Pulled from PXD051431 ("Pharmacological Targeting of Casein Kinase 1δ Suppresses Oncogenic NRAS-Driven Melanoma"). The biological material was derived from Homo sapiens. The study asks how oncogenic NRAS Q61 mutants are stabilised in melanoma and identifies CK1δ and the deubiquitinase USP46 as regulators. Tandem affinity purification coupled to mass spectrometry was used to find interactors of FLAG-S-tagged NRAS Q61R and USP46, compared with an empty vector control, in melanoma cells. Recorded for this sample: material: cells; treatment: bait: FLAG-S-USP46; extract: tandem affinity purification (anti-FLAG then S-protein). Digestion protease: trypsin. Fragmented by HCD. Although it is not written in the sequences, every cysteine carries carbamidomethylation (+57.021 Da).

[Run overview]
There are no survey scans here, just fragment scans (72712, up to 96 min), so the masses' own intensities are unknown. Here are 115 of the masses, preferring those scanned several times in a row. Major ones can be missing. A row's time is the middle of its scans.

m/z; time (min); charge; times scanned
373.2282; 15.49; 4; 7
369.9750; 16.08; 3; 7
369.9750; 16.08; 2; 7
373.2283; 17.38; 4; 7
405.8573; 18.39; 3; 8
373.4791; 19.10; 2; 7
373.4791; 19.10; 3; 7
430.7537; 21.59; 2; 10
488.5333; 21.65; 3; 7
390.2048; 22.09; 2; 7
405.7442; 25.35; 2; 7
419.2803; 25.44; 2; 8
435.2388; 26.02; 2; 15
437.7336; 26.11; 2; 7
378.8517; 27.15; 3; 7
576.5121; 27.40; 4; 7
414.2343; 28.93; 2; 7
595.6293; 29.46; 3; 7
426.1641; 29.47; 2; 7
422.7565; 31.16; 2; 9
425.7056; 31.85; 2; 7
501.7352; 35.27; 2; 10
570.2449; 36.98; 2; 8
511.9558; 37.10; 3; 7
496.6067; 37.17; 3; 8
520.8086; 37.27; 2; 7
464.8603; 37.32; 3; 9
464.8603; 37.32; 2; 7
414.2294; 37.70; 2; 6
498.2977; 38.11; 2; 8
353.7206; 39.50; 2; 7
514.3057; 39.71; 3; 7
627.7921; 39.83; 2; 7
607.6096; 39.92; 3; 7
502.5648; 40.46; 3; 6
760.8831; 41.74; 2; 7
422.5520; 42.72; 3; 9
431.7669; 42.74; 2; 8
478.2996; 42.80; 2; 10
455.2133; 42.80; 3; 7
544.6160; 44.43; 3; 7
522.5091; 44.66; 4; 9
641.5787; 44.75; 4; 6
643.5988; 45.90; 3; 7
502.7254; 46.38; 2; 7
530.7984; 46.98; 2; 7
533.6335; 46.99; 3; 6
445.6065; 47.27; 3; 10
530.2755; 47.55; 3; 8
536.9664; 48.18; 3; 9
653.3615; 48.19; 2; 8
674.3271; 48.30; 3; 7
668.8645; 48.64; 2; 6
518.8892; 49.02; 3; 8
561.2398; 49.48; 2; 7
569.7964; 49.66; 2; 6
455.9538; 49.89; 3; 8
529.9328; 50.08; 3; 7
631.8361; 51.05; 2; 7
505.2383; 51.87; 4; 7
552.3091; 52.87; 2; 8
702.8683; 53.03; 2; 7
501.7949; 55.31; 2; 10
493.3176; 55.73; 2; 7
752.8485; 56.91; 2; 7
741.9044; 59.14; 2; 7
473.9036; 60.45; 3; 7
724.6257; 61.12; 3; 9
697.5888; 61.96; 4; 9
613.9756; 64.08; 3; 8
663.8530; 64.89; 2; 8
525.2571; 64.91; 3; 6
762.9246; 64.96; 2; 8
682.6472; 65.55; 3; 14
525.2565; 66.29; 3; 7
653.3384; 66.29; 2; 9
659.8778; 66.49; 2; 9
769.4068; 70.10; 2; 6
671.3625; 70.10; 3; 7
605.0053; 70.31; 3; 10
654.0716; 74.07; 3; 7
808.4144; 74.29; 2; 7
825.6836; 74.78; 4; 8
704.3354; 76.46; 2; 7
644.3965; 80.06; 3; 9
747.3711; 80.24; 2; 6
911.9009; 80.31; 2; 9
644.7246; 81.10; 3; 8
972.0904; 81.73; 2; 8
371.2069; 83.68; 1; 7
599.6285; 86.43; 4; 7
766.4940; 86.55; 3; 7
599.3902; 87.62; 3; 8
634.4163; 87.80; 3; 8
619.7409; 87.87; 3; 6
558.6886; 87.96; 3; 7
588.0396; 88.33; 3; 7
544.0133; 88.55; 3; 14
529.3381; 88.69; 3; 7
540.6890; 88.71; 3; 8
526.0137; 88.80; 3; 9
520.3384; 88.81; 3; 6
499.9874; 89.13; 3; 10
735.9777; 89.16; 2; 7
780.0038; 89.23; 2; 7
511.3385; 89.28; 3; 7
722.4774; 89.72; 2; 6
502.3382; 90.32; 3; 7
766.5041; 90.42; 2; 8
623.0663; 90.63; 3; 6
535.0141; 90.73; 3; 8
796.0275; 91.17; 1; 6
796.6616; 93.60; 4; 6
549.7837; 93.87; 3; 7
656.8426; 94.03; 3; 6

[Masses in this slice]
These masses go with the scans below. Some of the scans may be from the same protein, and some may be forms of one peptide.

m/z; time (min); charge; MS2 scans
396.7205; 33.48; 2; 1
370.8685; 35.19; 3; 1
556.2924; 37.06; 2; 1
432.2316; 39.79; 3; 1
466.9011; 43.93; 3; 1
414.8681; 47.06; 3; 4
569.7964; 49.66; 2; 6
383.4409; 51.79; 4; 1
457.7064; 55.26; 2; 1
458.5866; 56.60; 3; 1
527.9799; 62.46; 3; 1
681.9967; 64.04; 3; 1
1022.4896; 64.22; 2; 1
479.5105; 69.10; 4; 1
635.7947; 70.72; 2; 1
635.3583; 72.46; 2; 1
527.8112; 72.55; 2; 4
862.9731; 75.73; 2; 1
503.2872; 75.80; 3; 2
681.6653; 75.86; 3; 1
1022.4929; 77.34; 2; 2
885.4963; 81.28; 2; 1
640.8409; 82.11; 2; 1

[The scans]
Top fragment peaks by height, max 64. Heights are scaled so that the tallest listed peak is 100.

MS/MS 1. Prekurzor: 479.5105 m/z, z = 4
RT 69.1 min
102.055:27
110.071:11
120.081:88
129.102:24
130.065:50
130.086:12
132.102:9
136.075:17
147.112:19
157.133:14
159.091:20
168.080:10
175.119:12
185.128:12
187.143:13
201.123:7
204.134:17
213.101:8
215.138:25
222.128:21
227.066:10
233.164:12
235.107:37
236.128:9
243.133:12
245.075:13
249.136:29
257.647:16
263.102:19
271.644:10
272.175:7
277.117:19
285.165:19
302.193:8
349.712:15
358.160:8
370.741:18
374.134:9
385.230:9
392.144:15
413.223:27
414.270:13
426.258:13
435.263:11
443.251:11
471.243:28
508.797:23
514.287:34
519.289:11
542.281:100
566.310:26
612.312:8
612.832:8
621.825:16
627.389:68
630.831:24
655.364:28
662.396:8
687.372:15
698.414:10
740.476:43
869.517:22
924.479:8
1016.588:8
Peaks accounted for: 102.055 imm E, 120.081 imm F, 129.102 y(1)-H2O, 130.086 y(1)-NH3, 147.112 y(1), 157.133 int. AL-CO, 159.091 imm W, 185.128 int. AL, 204.134 y(2), 215.138 int. LE-CO, 227.066 int. ED-H2O, 235.107 int. DF-CO, 236.128 b(3)^2, 243.133 int. LE, 245.075 int. ED, 263.102 int. DF, 271.644 b(4)^2, 277.117 int. FE, 285.165 b(2), 358.160 int. LED, 370.741 y(7)^2, 374.134 int. EDF-H2O, 392.144 int. EDF, 414.270 y(4), 426.258 y(8)-H2O^2, 435.263 y(8)^2, 443.251 a(3), 471.243 b(3), 508.797 y(9)^2, 514.287 a(4), 542.281 b(4), 566.310 y(10)^2, 621.825 y(11)-H2O^2, 627.389 y(6), 630.831 y(11)^2, 655.364 b(5), 687.372 y(12)^2, 740.476 y(7), 869.517 y(8), 1016.588 y(9)
Assignment: RQWALEDFEIGRPLGK
ID confidence: 99%
Source protein: Aurora kinase A (AURKA, O14965)

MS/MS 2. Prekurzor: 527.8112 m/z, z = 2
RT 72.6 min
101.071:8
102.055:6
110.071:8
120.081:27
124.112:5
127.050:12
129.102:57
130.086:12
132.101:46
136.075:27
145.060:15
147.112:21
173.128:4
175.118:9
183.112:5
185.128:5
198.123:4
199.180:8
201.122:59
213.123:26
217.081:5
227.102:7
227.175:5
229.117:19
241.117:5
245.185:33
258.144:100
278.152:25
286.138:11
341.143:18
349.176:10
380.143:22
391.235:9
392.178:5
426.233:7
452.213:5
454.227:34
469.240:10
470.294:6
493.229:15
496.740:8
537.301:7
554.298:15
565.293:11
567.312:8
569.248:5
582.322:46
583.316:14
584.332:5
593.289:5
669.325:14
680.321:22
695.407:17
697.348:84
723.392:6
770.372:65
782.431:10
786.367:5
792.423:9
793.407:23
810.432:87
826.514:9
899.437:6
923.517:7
Peaks accounted for: 102.055 imm E, 132.101 y(1), 201.122 a(2), 227.175 y(2)-H2O, 229.117 b(2), 245.185 y(2), 341.143 int. PEN, 349.176 b(6)^2, 454.227 int. PENL, 469.240 int. KPEN, 470.294 y(8)^2, 565.293 b(5)-H2O, 567.312 int. PENLL, 584.332 y(5)-NH3, 680.321 b(6)-NH3, 697.348 b(6), 792.423 b(7)-H2O, 793.407 b(7)-NH3, 810.432 b(7), 923.517 b(8)
Assignment: DIKPENLLL
ID confidence: 95%
Source protein: Aurora kinase A (AURKA, O14965) (or a close relative)

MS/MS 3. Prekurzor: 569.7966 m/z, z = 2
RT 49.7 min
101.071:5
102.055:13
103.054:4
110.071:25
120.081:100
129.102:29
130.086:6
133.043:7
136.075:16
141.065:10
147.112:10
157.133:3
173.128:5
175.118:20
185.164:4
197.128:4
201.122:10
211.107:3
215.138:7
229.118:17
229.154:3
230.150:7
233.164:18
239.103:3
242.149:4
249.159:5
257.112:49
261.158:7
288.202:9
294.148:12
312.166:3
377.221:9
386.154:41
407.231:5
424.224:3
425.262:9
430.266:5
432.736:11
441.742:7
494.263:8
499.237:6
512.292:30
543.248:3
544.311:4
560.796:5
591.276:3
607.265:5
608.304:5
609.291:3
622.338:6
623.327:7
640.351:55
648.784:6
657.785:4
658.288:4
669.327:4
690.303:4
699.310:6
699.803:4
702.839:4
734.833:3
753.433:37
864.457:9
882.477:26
Peaks accounted for: 101.071 imm Q, 102.055 imm E, 110.071 imm H, 175.118 y(1), 229.118 a(2), 239.103 b(2)-H2O, 242.149 int. IQ, 257.112 b(2), 288.202 y(2), 312.166 y(5)-NH3^2, 377.221 y(6)^2, 386.154 b(3), 425.262 y(3), 432.736 y(7)-H2O^2, 441.742 y(7)^2, 499.237 b(4), 512.292 y(4), 609.291 b(5)-H2O, 622.338 y(5)-H2O, 623.327 y(5)-NH3, 640.351 y(5), 753.433 y(6), 864.457 y(7)-H2O, 882.477 y(7)
Assignment: [+27.9949]-EVEIQSHLR
ID confidence: 90%
Source protein: Aurora kinase A (AURKA, O14965)

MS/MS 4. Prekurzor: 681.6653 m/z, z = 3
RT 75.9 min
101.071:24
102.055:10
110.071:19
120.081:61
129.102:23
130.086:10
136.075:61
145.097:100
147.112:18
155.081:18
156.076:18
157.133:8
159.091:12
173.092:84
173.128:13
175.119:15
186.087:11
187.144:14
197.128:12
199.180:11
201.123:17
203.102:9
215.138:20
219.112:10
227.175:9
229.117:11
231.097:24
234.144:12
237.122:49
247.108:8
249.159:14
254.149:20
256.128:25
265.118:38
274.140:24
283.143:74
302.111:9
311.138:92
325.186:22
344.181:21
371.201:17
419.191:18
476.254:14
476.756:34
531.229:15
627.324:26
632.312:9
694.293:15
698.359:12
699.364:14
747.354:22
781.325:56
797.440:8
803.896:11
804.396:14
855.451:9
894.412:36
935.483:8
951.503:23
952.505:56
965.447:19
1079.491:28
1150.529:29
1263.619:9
Peaks accounted for: 102.055 imm E, 110.071 imm H, 129.102 y(1)-H2O, 130.086 y(1)-NH3, 136.075 imm Y, 145.097 a(2), 147.112 y(1), 155.081 b(2)-H2O, 173.092 b(2), 173.128 int. LS-CO, 186.087 int. AN, 187.144 int. IT-CO, 197.128 int. IT-H2O, 201.123 int. LS, 203.102 int. TE-CO, 215.138 int. IT, 231.097 int. TE, 234.144 y(2), 237.122 int. TY-CO, 247.108 int. TY-H2O, 256.128 b(3)-H2O, 265.118 int. TY, 274.140 b(3), 344.181 int. ITE, 371.201 y(3), 419.191 b(4)-H2O, 531.229 y(4), 632.312 y(11)^2, 694.293 y(5), 747.354 y(13)^2, 781.325 y(6), 803.896 y(14)^2, 804.396 y(14)^2 iso1, 894.412 y(7), 965.447 y(8), 1079.491 y(9), 1150.529 y(10), 1263.619 y(11)
Assignment: TATYITELANALSYCHSK
ID confidence: 99%
Source protein: Aurora kinase A (AURKA, O14965)

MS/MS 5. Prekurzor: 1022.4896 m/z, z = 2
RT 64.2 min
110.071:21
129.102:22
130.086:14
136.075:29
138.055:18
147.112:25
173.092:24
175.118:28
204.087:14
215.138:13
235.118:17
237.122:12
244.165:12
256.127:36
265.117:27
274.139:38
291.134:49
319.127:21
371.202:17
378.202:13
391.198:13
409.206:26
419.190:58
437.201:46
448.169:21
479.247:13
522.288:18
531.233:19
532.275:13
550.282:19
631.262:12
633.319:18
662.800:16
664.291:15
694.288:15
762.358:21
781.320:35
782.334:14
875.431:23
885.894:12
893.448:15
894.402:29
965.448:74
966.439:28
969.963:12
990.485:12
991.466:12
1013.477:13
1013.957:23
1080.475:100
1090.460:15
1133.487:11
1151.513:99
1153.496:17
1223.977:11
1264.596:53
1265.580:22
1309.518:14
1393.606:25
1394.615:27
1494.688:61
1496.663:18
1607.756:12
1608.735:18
Compared with scan 4, the neutral mass is about 0.99 Da heavier. The peaks in common include scan 4's b(3), y(1), y(3), y(4), y(5), y(6), y(7) and y(8). Shifted by that mass: that scan's y(9) to 1080.475, y(10) to 1151.513, y(11) to 1264.596.
Peaks accounted for: 110.071 imm H, 129.102 y(1)-H2O, 130.086 y(1)-NH3, 136.075 imm Y, 147.112 y(1), 173.092 b(2), 215.138 int. IT, 237.122 int. TY-CO, 256.127 b(3)-H2O, 265.117 int. TY, 274.139 b(3), 371.202 y(3), 378.202 int. TYI, 409.206 a(4), 419.190 b(4)-H2O, 437.201 b(4), 479.247 int. TYIT, 522.288 a(5), 531.233 y(4), 532.275 b(5)-H2O, 550.282 b(5), 633.319 b(6)-H2O, 694.288 y(5), 762.358 b(7)-H2O, 781.320 y(6), 893.448 b(8), 894.402 y(7), 965.448 y(8), 1013.477 parent-H2O^2, 1080.475 y(9), 1133.487 y(10)-H2O, 1151.513 y(10), 1264.596 y(11), 1494.688 y(13), 1607.756 y(14)
Assignment: TATYITELAN[+0.9840]ALSYCHSK
ID confidence: 99%
Source protein: Aurora kinase A (AURKA, O14965)

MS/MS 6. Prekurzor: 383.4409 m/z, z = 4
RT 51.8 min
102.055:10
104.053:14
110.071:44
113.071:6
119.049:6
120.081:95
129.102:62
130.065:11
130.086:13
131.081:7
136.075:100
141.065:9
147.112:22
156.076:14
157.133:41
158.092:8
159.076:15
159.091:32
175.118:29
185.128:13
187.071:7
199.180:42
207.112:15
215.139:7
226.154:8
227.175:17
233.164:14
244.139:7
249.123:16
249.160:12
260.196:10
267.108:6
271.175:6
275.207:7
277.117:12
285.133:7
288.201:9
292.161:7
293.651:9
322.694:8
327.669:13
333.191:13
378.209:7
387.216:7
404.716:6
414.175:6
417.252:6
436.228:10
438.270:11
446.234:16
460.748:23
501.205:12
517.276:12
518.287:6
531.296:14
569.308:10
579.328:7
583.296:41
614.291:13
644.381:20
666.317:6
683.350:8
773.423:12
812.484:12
Peaks accounted for: 102.055 imm E, 104.053 imm M, 110.071 imm H, 120.081 imm F, 129.102 y(1)-H2O, 130.086 y(1)-NH3, 131.081 a(2), 136.075 imm Y, 141.065 b(2)-H2O, 147.112 y(1), 159.076 b(2), 275.207 y(2), 414.175 int. FHE, 438.270 y(3), 501.205 int. SFHE, 569.308 y(4), 683.350 y(5)
Assignment: ASFHELYNMYKK
ID confidence: 90%
Source protein: Unconventional myosin-VI (MYO6, Q9UM54)

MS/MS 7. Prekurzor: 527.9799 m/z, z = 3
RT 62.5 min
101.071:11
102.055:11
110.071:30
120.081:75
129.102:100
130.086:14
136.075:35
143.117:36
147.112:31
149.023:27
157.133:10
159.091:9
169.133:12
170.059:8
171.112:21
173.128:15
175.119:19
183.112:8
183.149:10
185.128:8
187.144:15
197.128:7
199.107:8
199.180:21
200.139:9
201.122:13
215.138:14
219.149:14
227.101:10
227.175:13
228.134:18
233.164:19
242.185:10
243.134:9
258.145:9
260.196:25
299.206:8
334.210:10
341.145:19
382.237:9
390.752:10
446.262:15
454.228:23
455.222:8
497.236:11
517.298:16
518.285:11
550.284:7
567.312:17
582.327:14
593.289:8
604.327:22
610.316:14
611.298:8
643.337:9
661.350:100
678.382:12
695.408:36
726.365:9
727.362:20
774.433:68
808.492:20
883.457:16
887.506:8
Peaks accounted for: 102.055 imm E, 129.102 y(1)-H2O, 130.086 y(1)-NH3, 147.112 y(1), 242.185 b(2), 258.145 int. LGS, 260.196 y(2), 341.145 int. PEN, 446.262 y(4), 454.228 int. PENL, 517.298 y(5), 567.312 int. PENLL, 582.327 b(5), 604.327 y(6), 643.337 y(7)-H2O, 661.350 y(7), 678.382 b(6)-NH3, 695.408 b(6), 774.433 y(8), 808.492 b(7), 887.506 y(9)
Assignment: IKPENLLLGSAGELK
ID confidence: 99%
Source protein: Aurora kinase A (AURKA, O14965)

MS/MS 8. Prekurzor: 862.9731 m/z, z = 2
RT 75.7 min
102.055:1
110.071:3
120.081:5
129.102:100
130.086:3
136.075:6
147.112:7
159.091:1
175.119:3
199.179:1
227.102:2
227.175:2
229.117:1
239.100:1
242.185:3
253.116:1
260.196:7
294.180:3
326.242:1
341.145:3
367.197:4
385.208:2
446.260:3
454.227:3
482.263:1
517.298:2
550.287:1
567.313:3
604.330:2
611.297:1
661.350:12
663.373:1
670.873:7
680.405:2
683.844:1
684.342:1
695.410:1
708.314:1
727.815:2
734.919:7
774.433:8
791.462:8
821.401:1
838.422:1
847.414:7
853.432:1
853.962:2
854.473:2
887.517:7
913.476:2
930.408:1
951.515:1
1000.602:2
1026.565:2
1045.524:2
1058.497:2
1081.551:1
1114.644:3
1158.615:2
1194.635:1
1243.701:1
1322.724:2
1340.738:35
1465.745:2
Peaks accounted for: no assignments
Assignment: unknown

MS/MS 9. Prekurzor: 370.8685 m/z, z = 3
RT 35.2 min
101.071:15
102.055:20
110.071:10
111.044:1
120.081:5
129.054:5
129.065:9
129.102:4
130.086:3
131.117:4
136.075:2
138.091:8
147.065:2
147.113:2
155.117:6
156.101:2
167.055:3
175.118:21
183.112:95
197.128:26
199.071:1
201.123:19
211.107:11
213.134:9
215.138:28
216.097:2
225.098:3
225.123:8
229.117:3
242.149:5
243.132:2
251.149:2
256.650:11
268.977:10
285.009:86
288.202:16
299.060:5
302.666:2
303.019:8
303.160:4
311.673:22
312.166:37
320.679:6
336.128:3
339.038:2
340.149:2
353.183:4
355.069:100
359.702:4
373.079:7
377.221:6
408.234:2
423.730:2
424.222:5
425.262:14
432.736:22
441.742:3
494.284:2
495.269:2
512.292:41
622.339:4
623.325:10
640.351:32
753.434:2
Against scan 3, this peptide measures about 27.99 Da lighter. The peaks in common include that scan's y(1), y(2), y(3), y(4), y(5), y(6), y(6)^2 and y(7)^2. Moved by the same mass: scan 3's b(2) to 229.117.
Peaks accounted for: 101.071 imm Q, 102.055 a(1), 110.071 imm H, 175.118 y(1), 201.123 a(2), 211.107 b(2)-H2O, 213.134 y(3)^2, 215.138 int. EI-CO, 216.097 int. QS, 225.098 int. SH, 225.123 int. EI-H2O, 229.117 b(2), 242.149 int. IQ, 243.132 int. EI, 251.149 int. HL, 256.650 y(4)^2, 288.202 y(2), 311.673 y(5)-H2O^2, 312.166 y(5)-NH3^2, 320.679 y(5)^2, 340.149 b(3)-H2O, 377.221 y(6)^2, 408.234 y(3)-NH3, 425.262 y(3), 432.736 y(7)-H2O^2, 441.742 y(7)^2, 494.284 y(4)-H2O, 495.269 y(4)-NH3, 512.292 y(4), 622.339 y(5)-H2O, 623.325 y(5)-NH3, 640.351 y(5), 753.434 y(6)
Assignment: EVEIQSHLR
ID confidence: 99%
Source protein: Aurora kinase A (AURKA, O14965)

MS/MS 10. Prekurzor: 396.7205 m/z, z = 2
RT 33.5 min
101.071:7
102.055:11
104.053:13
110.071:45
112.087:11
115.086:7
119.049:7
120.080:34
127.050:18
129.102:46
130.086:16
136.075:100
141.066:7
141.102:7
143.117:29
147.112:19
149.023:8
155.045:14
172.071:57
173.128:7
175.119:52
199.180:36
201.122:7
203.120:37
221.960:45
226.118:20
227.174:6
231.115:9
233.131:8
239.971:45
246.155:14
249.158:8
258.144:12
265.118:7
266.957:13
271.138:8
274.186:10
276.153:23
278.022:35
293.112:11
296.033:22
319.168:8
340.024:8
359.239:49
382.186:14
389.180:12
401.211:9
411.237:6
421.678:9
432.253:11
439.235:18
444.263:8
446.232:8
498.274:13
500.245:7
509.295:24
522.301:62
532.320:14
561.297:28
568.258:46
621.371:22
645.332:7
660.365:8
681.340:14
Peaks accounted for: 112.087 imm R-NH3, 136.075 imm Y, 155.045 b(2)-NH3, 172.071 b(2), 175.119 y(1), 246.155 y(2), 271.138 b(3), 359.239 y(3), 522.301 y(4), 621.371 y(5)
Assignment: GNVYLAR
ID confidence: 98%
Source protein: Aurora kinase A (AURKA, O14965) (or a close relative)

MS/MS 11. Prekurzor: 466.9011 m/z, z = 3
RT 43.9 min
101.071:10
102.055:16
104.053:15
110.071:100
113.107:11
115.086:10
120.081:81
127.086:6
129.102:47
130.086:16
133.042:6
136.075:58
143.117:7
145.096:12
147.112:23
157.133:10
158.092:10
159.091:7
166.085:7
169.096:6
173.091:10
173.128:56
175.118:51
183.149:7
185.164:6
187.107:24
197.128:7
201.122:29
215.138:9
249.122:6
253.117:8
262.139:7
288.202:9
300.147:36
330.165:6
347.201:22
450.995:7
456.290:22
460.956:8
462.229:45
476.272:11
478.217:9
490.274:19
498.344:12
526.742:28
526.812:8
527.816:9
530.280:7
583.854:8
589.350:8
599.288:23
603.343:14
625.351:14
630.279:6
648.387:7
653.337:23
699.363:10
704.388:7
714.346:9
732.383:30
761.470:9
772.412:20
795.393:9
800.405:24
Peaks accounted for: 110.071 imm H, 120.081 imm F, 127.086 b(2)-NH3^2, 136.075 imm Y, 145.096 int. AT-CO, 158.092 y(1)-NH3, 173.091 int. AT, 175.118 y(1), 300.147 y(5)^2, 347.201 y(3), 462.229 y(4), 490.274 b(4), 599.288 y(5), 653.337 b(5), 772.412 a(6), 800.405 b(6)
Assignment: RLYGYFHDATR
ID confidence: 99%
Source protein: Aurora kinase A (AURKA, O14965)

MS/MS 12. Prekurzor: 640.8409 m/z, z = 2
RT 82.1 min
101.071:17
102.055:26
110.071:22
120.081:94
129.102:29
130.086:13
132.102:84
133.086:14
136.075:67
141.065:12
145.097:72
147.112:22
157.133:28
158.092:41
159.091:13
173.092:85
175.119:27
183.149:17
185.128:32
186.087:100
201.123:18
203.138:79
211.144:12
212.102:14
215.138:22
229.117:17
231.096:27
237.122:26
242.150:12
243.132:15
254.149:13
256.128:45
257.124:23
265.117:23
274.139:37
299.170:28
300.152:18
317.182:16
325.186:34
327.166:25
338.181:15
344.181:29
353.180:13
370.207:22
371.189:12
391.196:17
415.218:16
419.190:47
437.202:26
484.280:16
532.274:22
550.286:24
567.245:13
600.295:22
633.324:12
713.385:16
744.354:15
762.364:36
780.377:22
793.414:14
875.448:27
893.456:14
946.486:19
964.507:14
Relative to scan 4, the neutral mass is about 762.31 Da lighter. Shared peaks include scan 4's b(2) and b(3). Moved by the same mass: that scan's y(7) to 132.102 (y(1) here), y(8) to 203.138 (y(2) here), y(9) to 317.182 (y(3) here).
Peaks accounted for: 102.055 imm E, 132.102 y(1), 136.075 imm Y, 145.097 a(2), 158.092 int. AN-CO, 173.092 b(2), 185.128 y(2)-H2O, 186.087 int. AN, 203.138 y(2), 215.138 int. IT, 231.096 int. TE, 237.122 int. TY-CO, 243.132 int. EL, 256.128 b(3)-H2O, 257.124 int. ANA, 265.117 int. TY, 274.139 b(3), 299.170 y(3)-H2O, 300.152 y(3)-NH3, 317.182 y(3), 344.181 int. ITE, 370.207 y(4)-H2O, 371.189 y(4)-NH3, 415.218 int. TELA, 419.190 b(4)-H2O, 437.202 b(4), 484.280 y(5)-NH3, 532.274 b(5)-H2O, 550.286 b(5), 633.324 b(6)-H2O, 713.385 y(7)-H2O, 762.364 b(7)-H2O, 780.377 b(7), 875.448 b(8)-H2O, 893.456 b(8), 946.486 b(9)-H2O
Assignment: TATYITELANAL
ID confidence: 99%
Source protein: Aurora kinase A (AURKA, O14965)

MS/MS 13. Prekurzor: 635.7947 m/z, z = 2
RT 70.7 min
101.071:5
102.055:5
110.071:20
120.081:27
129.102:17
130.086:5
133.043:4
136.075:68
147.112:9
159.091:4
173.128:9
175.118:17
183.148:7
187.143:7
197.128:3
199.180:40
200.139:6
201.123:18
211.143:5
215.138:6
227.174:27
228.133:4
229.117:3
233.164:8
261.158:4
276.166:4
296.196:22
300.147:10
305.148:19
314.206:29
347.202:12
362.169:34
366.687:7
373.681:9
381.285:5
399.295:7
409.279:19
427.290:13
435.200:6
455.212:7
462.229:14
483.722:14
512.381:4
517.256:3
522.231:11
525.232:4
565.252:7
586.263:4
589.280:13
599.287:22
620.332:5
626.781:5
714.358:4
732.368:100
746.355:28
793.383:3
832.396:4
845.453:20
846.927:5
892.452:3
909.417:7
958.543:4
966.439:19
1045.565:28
Relative to scan 11, the neutral mass is about 128.11 Da lighter. Shared peaks include that scan's y(1), y(3), y(4), y(5) and y(5)^2. Moved by the same mass: that scan's b(4) to 362.169 (b(3) here), b(5) to 525.232 (b(4) here).
Peaks accounted for: 110.071 imm H, 120.081 imm F, 136.075 imm Y, 175.118 y(1), 276.166 y(2), 300.147 y(5)^2, 305.148 b(2), 347.202 y(3), 362.169 b(3), 373.681 y(6)^2, 455.212 y(7)^2, 462.229 y(4), 483.722 y(8)^2, 525.232 b(4), 565.252 y(9)^2, 599.287 y(5), 746.355 y(6), 909.417 y(7), 966.439 y(8)
Assignment: [+27.9949]-LYGYFHDATR
ID confidence: 85%
Source protein: Aurora kinase A (AURKA, O14965)

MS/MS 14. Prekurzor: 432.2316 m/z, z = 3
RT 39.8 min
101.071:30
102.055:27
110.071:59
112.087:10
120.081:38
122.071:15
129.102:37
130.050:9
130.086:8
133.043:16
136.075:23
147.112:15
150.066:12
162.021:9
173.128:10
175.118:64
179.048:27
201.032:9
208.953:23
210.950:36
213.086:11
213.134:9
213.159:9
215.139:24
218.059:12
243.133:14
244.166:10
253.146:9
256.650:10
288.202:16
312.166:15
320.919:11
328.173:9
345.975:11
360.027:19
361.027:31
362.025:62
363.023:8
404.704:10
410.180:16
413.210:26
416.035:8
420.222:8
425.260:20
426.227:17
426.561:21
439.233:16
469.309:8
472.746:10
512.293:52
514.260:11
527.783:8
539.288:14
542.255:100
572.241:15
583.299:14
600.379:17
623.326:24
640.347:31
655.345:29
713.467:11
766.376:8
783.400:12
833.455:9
Compared with scan 3, this peptide measures about 156.09 Da heavier. Shared peaks include scan 3's y(1), y(2), y(3), y(4) and y(5). Moved by the same mass: that scan's b(2) to 413.210 (b(3) here), b(3) to 542.255 (b(4) here), b(4) to 655.345 (b(5) here).
Peaks accounted for: 101.071 imm Q, 102.055 imm E, 110.071 imm H, 112.087 imm R-NH3, 175.118 y(1), 213.134 y(3)^2, 215.139 int. EI-CO, 243.133 int. EI, 256.650 y(4)^2, 288.202 y(2), 312.166 y(5)-NH3^2, 328.173 b(5)^2, 413.210 b(3), 425.260 y(3), 426.227 parent-H2O^3, 426.561 parent-NH3^3, 512.293 y(4), 514.260 a(4), 542.255 b(4), 623.326 y(5)-NH3, 640.347 y(5), 655.345 b(5), 766.376 b(6)-NH3, 783.400 b(6)
Assignment: [+27.9949]-REVEIQSHLR
ID confidence: 60%
Source protein: Aurora kinase A (AURKA, O14965), if the peptide is right

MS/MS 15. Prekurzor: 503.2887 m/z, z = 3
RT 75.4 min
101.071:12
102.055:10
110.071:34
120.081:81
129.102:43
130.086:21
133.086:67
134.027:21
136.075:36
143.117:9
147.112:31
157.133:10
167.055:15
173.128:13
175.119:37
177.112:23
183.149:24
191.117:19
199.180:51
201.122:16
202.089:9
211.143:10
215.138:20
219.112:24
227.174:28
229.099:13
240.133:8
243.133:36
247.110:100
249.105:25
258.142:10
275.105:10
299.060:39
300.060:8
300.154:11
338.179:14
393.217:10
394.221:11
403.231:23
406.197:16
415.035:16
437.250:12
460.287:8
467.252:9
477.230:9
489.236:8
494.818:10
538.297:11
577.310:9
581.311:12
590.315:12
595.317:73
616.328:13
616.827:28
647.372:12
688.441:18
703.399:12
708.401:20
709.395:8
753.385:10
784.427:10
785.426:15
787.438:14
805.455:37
Peaks accounted for: 102.055 imm E, 136.075 imm Y, 175.119 y(1), 199.180 a(2), 227.174 b(2), 240.133 int. GTV-H2O, 258.142 int. GTV, 338.179 y(2), 394.221 y(7)-H2O^2, 403.231 y(7)^2, 406.197 int. LEY, 437.250 y(3), 477.230 int. LEYA, 538.297 y(4), 577.310 y(5)-H2O, 595.317 y(5), 703.399 b(6), 708.401 y(6), 787.438 y(7)-H2O, 805.455 y(7)
Assignment: LILEYAPLGTVYR
ID confidence: 99%
Source protein: Aurora kinase A (AURKA, O14965)

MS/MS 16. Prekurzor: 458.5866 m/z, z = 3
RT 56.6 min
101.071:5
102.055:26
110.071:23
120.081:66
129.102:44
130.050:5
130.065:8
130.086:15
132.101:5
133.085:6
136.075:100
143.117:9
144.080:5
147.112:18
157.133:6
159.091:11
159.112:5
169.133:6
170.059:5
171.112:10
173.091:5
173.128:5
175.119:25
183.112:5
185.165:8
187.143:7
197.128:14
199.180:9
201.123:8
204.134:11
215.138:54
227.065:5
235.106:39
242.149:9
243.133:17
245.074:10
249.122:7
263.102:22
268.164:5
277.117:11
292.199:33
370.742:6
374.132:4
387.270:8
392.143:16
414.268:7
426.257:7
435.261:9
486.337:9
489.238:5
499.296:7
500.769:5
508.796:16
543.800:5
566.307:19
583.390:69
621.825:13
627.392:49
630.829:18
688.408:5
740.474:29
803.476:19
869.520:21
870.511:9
Relative to scan 1, the neutral mass is about 541.27 Da lighter. Recurring here: scan 1's y(6), y(7), y(7)^2, y(8), y(8)^2, y(9)^2, y(10)^2 and y(11)^2.
Peaks accounted for: 102.055 imm E, 120.081 imm F, 129.102 y(1)-H2O, 130.086 y(1)-NH3, 147.112 y(1), 159.112 y(3)^2, 204.134 y(2), 215.138 a(2), 243.133 b(2), 268.164 int. PLG, 370.742 y(7)^2, 374.132 int. EDF-H2O, 392.143 int. EDF, 414.268 y(4), 426.257 y(8)-H2O^2, 435.261 y(8)^2, 508.796 y(9)^2, 566.307 y(10)^2, 621.825 y(11)-H2O^2, 627.392 y(6), 630.829 y(11)^2, 740.474 y(7), 869.520 y(8)
Assignment: LEDFEIGRPLGK
ID confidence: 99%
Source protein: Aurora kinase A (AURKA, O14965)

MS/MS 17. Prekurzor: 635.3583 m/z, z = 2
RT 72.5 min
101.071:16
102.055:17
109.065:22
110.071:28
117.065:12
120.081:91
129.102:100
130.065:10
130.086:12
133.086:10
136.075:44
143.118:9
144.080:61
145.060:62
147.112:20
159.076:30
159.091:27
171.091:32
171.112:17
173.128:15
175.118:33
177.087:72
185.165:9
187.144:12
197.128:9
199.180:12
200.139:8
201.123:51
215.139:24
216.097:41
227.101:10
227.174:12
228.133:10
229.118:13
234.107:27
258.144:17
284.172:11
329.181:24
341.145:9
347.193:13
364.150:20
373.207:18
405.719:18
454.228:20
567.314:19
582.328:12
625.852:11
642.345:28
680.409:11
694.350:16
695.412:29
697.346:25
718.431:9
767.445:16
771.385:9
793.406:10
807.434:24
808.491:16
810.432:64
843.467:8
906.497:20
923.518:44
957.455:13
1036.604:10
Against scan 2, this peptide measures about 215.09 Da heavier. Recurring here: that scan's b(2), b(6), b(7) and b(8). Moved by the same mass: scan 2's y(1) to 347.193 (y(4) here).
Peaks accounted for: 102.055 imm E, 159.076 y(2)-H2O, 177.087 y(2), 201.123 a(2), 216.097 y(3)-H2O, 229.118 b(2), 234.107 y(3), 258.144 int. LGS, 329.181 y(4)-H2O, 341.145 int. PEN, 347.193 y(4), 405.719 b(7)^2, 454.228 int. PENL, 567.314 int. PENLL, 697.346 b(6), 793.406 b(7)-NH3, 810.432 b(7), 906.497 b(8)-NH3, 923.518 b(8), 1036.604 b(9)
Assignment: DIKPENLLLGSA
ID confidence: 99%
Source protein: Aurora kinase A (AURKA, O14965)

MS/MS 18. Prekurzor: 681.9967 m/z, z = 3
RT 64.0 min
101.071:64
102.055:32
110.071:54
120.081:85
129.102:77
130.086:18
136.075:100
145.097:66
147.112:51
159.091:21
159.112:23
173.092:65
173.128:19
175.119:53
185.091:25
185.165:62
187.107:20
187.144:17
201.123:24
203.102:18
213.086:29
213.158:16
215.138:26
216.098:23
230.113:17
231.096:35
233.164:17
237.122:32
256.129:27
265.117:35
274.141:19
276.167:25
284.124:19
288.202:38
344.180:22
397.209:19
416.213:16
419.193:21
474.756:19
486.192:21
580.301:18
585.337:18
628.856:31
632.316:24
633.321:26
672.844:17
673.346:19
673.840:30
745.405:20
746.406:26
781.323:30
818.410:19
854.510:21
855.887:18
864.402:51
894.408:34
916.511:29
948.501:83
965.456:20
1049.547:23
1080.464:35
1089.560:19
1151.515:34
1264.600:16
Same neutral mass as scan 5, at another charge and at about the same time. The peaks in common include scan 5's b(3), y(1), y(6), y(7), y(8), y(9), y(10) and y(11).
Peaks accounted for: 102.055 imm E, 110.071 imm H, 129.102 y(1)-H2O, 130.086 y(1)-NH3, 136.075 imm Y, 145.097 a(2), 147.112 y(1), 173.092 b(2), 256.129 b(3)-H2O, 274.141 b(3), 344.180 int. ITE, 419.193 b(4)-H2O, 633.321 b(6)-H2O, 781.323 y(6), 894.408 y(7), 965.456 y(8), 1080.464 y(9), 1151.515 y(10), 1264.600 y(11)
Assignment: TATYITELAN[+0.9840]ALSYCHSK
ID confidence: 98%
Source protein: Aurora kinase A (AURKA, O14965)

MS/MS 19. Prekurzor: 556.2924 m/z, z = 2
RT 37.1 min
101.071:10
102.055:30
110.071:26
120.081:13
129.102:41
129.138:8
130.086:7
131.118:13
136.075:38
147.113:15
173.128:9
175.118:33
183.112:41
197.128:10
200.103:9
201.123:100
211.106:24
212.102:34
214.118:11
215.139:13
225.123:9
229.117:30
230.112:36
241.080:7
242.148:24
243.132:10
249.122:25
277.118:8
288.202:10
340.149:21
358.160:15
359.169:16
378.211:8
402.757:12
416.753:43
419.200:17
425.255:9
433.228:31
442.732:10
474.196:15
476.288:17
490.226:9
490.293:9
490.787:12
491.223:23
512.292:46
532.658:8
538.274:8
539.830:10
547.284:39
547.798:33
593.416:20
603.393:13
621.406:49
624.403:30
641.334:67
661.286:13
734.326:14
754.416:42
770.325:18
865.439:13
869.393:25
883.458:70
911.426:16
Relative to scan 9, this peptide measures about 0.99 Da heavier. Recurring here: that scan's b(2), y(1), y(2), y(3) and y(4). Moved by the same mass: scan 9's y(5) to 641.334, y(6) to 754.416.
Peaks accounted for: 102.055 a(1), 110.071 imm H, 175.118 y(1), 201.123 a(2), 211.106 b(2)-H2O, 215.139 int. EI-CO, 225.123 int. EI-H2O, 229.117 b(2), 243.132 int. EI, 288.202 y(2), 340.149 b(3)-H2O, 358.160 b(3), 425.255 y(3), 433.228 y(7)-H2O^2, 512.292 y(4), 547.284 parent-H2O^2, 641.334 y(5), 754.416 y(6), 883.458 y(7)
Assignment: EVEIQ[+0.9840]SHLR
ID confidence: 99%
Source protein: Aurora kinase A (AURKA, O14965)

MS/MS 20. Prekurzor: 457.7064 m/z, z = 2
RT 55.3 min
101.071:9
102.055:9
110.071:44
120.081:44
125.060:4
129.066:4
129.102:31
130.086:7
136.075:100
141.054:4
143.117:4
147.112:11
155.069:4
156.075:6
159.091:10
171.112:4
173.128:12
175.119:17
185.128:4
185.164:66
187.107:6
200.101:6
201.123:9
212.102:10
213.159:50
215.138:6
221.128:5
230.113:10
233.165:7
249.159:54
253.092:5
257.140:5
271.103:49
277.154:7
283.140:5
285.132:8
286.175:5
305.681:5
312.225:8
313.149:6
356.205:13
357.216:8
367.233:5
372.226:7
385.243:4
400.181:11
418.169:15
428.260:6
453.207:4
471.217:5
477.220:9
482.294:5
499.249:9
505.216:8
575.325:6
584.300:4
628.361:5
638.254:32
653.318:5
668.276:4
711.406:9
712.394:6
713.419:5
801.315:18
Peaks accounted for: 110.071 imm H, 120.081 imm F, 136.075 imm Y, 249.159 a(2), 253.092 y(2)-H2O, 257.140 int. FH-CO, 271.103 y(2), 277.154 b(2), 285.132 int. FH, 418.169 y(3), 505.216 int. GYFH, 638.254 y(5), 801.315 y(6)
Assignment: LYGYFHD
ID confidence: 85%
Source protein: Aurora kinase A (AURKA, O14965)

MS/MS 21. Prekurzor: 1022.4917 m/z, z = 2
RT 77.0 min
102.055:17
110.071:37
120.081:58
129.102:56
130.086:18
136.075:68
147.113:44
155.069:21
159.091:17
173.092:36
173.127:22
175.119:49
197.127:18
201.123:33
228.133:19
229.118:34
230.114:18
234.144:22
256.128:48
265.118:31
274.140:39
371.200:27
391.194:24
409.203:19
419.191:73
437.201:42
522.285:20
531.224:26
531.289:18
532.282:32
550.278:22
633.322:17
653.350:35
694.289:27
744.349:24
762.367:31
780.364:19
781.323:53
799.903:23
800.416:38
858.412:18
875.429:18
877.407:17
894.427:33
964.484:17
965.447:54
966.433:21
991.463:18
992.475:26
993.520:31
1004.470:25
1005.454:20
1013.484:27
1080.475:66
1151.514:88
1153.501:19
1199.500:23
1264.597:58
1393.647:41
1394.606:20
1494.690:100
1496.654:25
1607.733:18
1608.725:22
The same neutral mass as scan 18, at another charge, but 13 min later. Shared peaks include that scan's b(3), y(1), y(6), y(7), y(8), y(9), y(10) and y(11).
Peaks accounted for: 102.055 imm E, 110.071 imm H, 129.102 y(1)-H2O, 130.086 y(1)-NH3, 136.075 imm Y, 147.113 y(1), 173.092 b(2), 173.127 int. LS-CO, 201.123 int. LS, 234.144 y(2), 256.128 b(3)-H2O, 265.118 int. TY, 274.140 b(3), 371.200 y(3), 419.191 b(4)-H2O, 437.201 b(4), 532.282 b(5)-H2O, 550.278 b(5), 633.322 b(6)-H2O, 694.289 y(5), 762.367 b(7)-H2O, 780.364 b(7), 781.323 y(6), 877.407 y(15)-NH3^2, 894.427 y(7), 964.484 b(9), 965.447 y(8), 1013.484 parent-H2O^2, 1080.475 y(9), 1151.514 y(10), 1264.597 y(11), 1393.647 y(12), 1494.690 y(13)
Assignment: TATYITELAN[+0.9840]ALSYCHSK
ID confidence: 98%
Source protein: Aurora kinase A (AURKA, O14965)

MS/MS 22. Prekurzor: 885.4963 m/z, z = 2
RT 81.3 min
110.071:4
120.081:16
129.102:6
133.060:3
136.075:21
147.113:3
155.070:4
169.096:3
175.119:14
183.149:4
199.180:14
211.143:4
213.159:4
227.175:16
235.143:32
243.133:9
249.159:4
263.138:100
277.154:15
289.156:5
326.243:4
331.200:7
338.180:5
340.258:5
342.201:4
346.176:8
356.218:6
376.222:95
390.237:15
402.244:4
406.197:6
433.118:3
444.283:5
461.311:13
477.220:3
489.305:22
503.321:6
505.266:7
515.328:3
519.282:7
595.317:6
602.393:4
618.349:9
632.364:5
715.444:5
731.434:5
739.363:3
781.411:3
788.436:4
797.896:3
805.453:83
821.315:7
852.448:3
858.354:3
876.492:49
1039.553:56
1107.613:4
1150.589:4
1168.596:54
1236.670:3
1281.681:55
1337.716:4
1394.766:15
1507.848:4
Relative to scan 15, this peptide measures about 262.13 Da heavier. The peaks in common include scan 15's y(1), y(2), y(5) and y(7). Moved by the same mass: that scan's b(2) to 489.305 (b(4) here).
Peaks accounted for: 136.075 imm Y, 169.096 int. AP, 175.119 y(1), 183.149 int. PL-CO, 199.180 int. LI-CO, 211.143 int. PL, 227.175 int. LI, 235.143 a(2), 243.133 int. LE, 249.159 int. YL-CO, 263.138 b(2), 277.154 int. YL, 338.180 y(2), 340.258 int. LIL, 356.218 int. ILE, 376.222 b(3), 390.237 int. YLI, 406.197 int. LEY, 461.311 a(4), 489.305 b(4), 503.321 int. YLIL, 519.282 int. ILEY, 595.317 y(5), 602.393 b(5), 731.434 b(6), 805.453 y(7), 876.492 y(8), 1039.553 y(9), 1150.589 y(10)-H2O, 1168.596 y(10), 1281.681 y(11), 1394.766 y(12), 1507.848 y(13)
Assignment: VYLILEYAPLGTVYR
ID confidence: 99%
Source protein: Aurora kinase A (AURKA, O14965)

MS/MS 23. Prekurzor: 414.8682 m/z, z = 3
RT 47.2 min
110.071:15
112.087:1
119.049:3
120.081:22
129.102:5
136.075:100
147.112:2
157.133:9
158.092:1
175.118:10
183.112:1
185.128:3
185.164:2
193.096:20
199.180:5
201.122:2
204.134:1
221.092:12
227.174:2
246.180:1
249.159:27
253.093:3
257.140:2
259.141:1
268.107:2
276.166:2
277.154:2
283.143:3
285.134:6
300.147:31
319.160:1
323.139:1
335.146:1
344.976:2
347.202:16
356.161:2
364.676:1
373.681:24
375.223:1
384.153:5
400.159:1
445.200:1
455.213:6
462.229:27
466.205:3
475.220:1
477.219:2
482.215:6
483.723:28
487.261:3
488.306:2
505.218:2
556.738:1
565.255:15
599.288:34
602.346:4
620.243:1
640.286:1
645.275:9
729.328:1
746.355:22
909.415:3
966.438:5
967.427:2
Against scan 13, the neutral mass is about 27.99 Da lighter. Shared peaks include that scan's y(5)^2, y(6), y(6)^2, y(7), y(7)^2, y(8), y(8)^2 and y(9)^2. Shifted by that mass: that scan's b(2) to 277.154.
Peaks accounted for: 110.071 imm H, 112.087 imm R-NH3, 120.081 imm F, 136.075 imm Y, 158.092 y(1)-NH3, 175.118 y(1), 193.096 int. YG-CO, 221.092 int. YG, 249.159 a(2), 253.093 int. HD, 257.140 int. FH-CO, 259.141 b(2)-H2O, 276.166 y(2), 277.154 b(2), 285.134 int. FH, 300.147 y(5)^2, 347.202 y(3), 364.676 y(6)-H2O^2, 373.681 y(6)^2, 384.153 int. YGY, 400.159 int. FHD, 445.200 y(4)-NH3, 455.213 y(7)^2, 462.229 y(4), 483.723 y(8)^2, 505.218 int. GYFH, 556.738 y(9)-NH3^2, 565.255 y(9)^2, 599.288 y(5), 729.328 y(6)-NH3, 746.355 y(6), 909.415 y(7), 966.438 y(8), 967.427 b(8)
Assignment: LYGYFHDATR
ID confidence: 99%
Source protein: Aurora kinase A (AURKA, O14965)

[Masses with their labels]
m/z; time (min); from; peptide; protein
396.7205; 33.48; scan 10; GNVYLAR; AURKA (or a close relative)
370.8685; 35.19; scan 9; EVEIQSHLR; AURKA
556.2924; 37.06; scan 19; EVEIQ[+0.9840]SHLR; AURKA
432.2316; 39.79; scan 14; [+27.9949]-REVEIQSHLR (uncertain); AURKA, if the peptide is right
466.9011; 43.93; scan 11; RLYGYFHDATR; AURKA
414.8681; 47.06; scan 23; LYGYFHDATR; AURKA
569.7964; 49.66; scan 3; [+27.9949]-EVEIQSHLR; AURKA
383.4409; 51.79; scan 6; ASFHELYNMYKK; MYO6
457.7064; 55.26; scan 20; LYGYFHD; AURKA
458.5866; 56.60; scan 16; LEDFEIGRPLGK; AURKA
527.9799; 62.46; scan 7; IKPENLLLGSAGELK; AURKA
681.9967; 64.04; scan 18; TATYITELAN[+0.9840]ALSYCHSK; AURKA
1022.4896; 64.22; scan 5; TATYITELAN[+0.9840]ALSYCHSK; AURKA
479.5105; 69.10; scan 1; RQWALEDFEIGRPLGK; AURKA
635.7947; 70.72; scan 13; [+27.9949]-LYGYFHDATR; AURKA
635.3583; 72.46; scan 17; DIKPENLLLGSA; AURKA
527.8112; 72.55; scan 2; DIKPENLLL; AURKA (or a close relative)
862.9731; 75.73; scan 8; unassigned; -
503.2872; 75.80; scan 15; LILEYAPLGTVYR; AURKA
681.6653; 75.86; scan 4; TATYITELANALSYCHSK; AURKA
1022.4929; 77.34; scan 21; TATYITELAN[+0.9840]ALSYCHSK; AURKA
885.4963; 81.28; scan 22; VYLILEYAPLGTVYR; AURKA
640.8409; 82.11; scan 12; TATYITELANAL; AURKA

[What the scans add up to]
- Scans 1, 2, 3, 4, 5, 7, 9, 10, 11, 12, 13, 15, 16, 17, 18, 19, 20, 21, 22 and 23: 14 peptides of Aurora kinase A (AURKA, O14965). These scans cover residues 126-141, 145-151, 181-189, 195-220, 233-250 and 256-271 of its 403 residues. 2 of the peptides could also come from a close relative. Scan 14 may belong here too.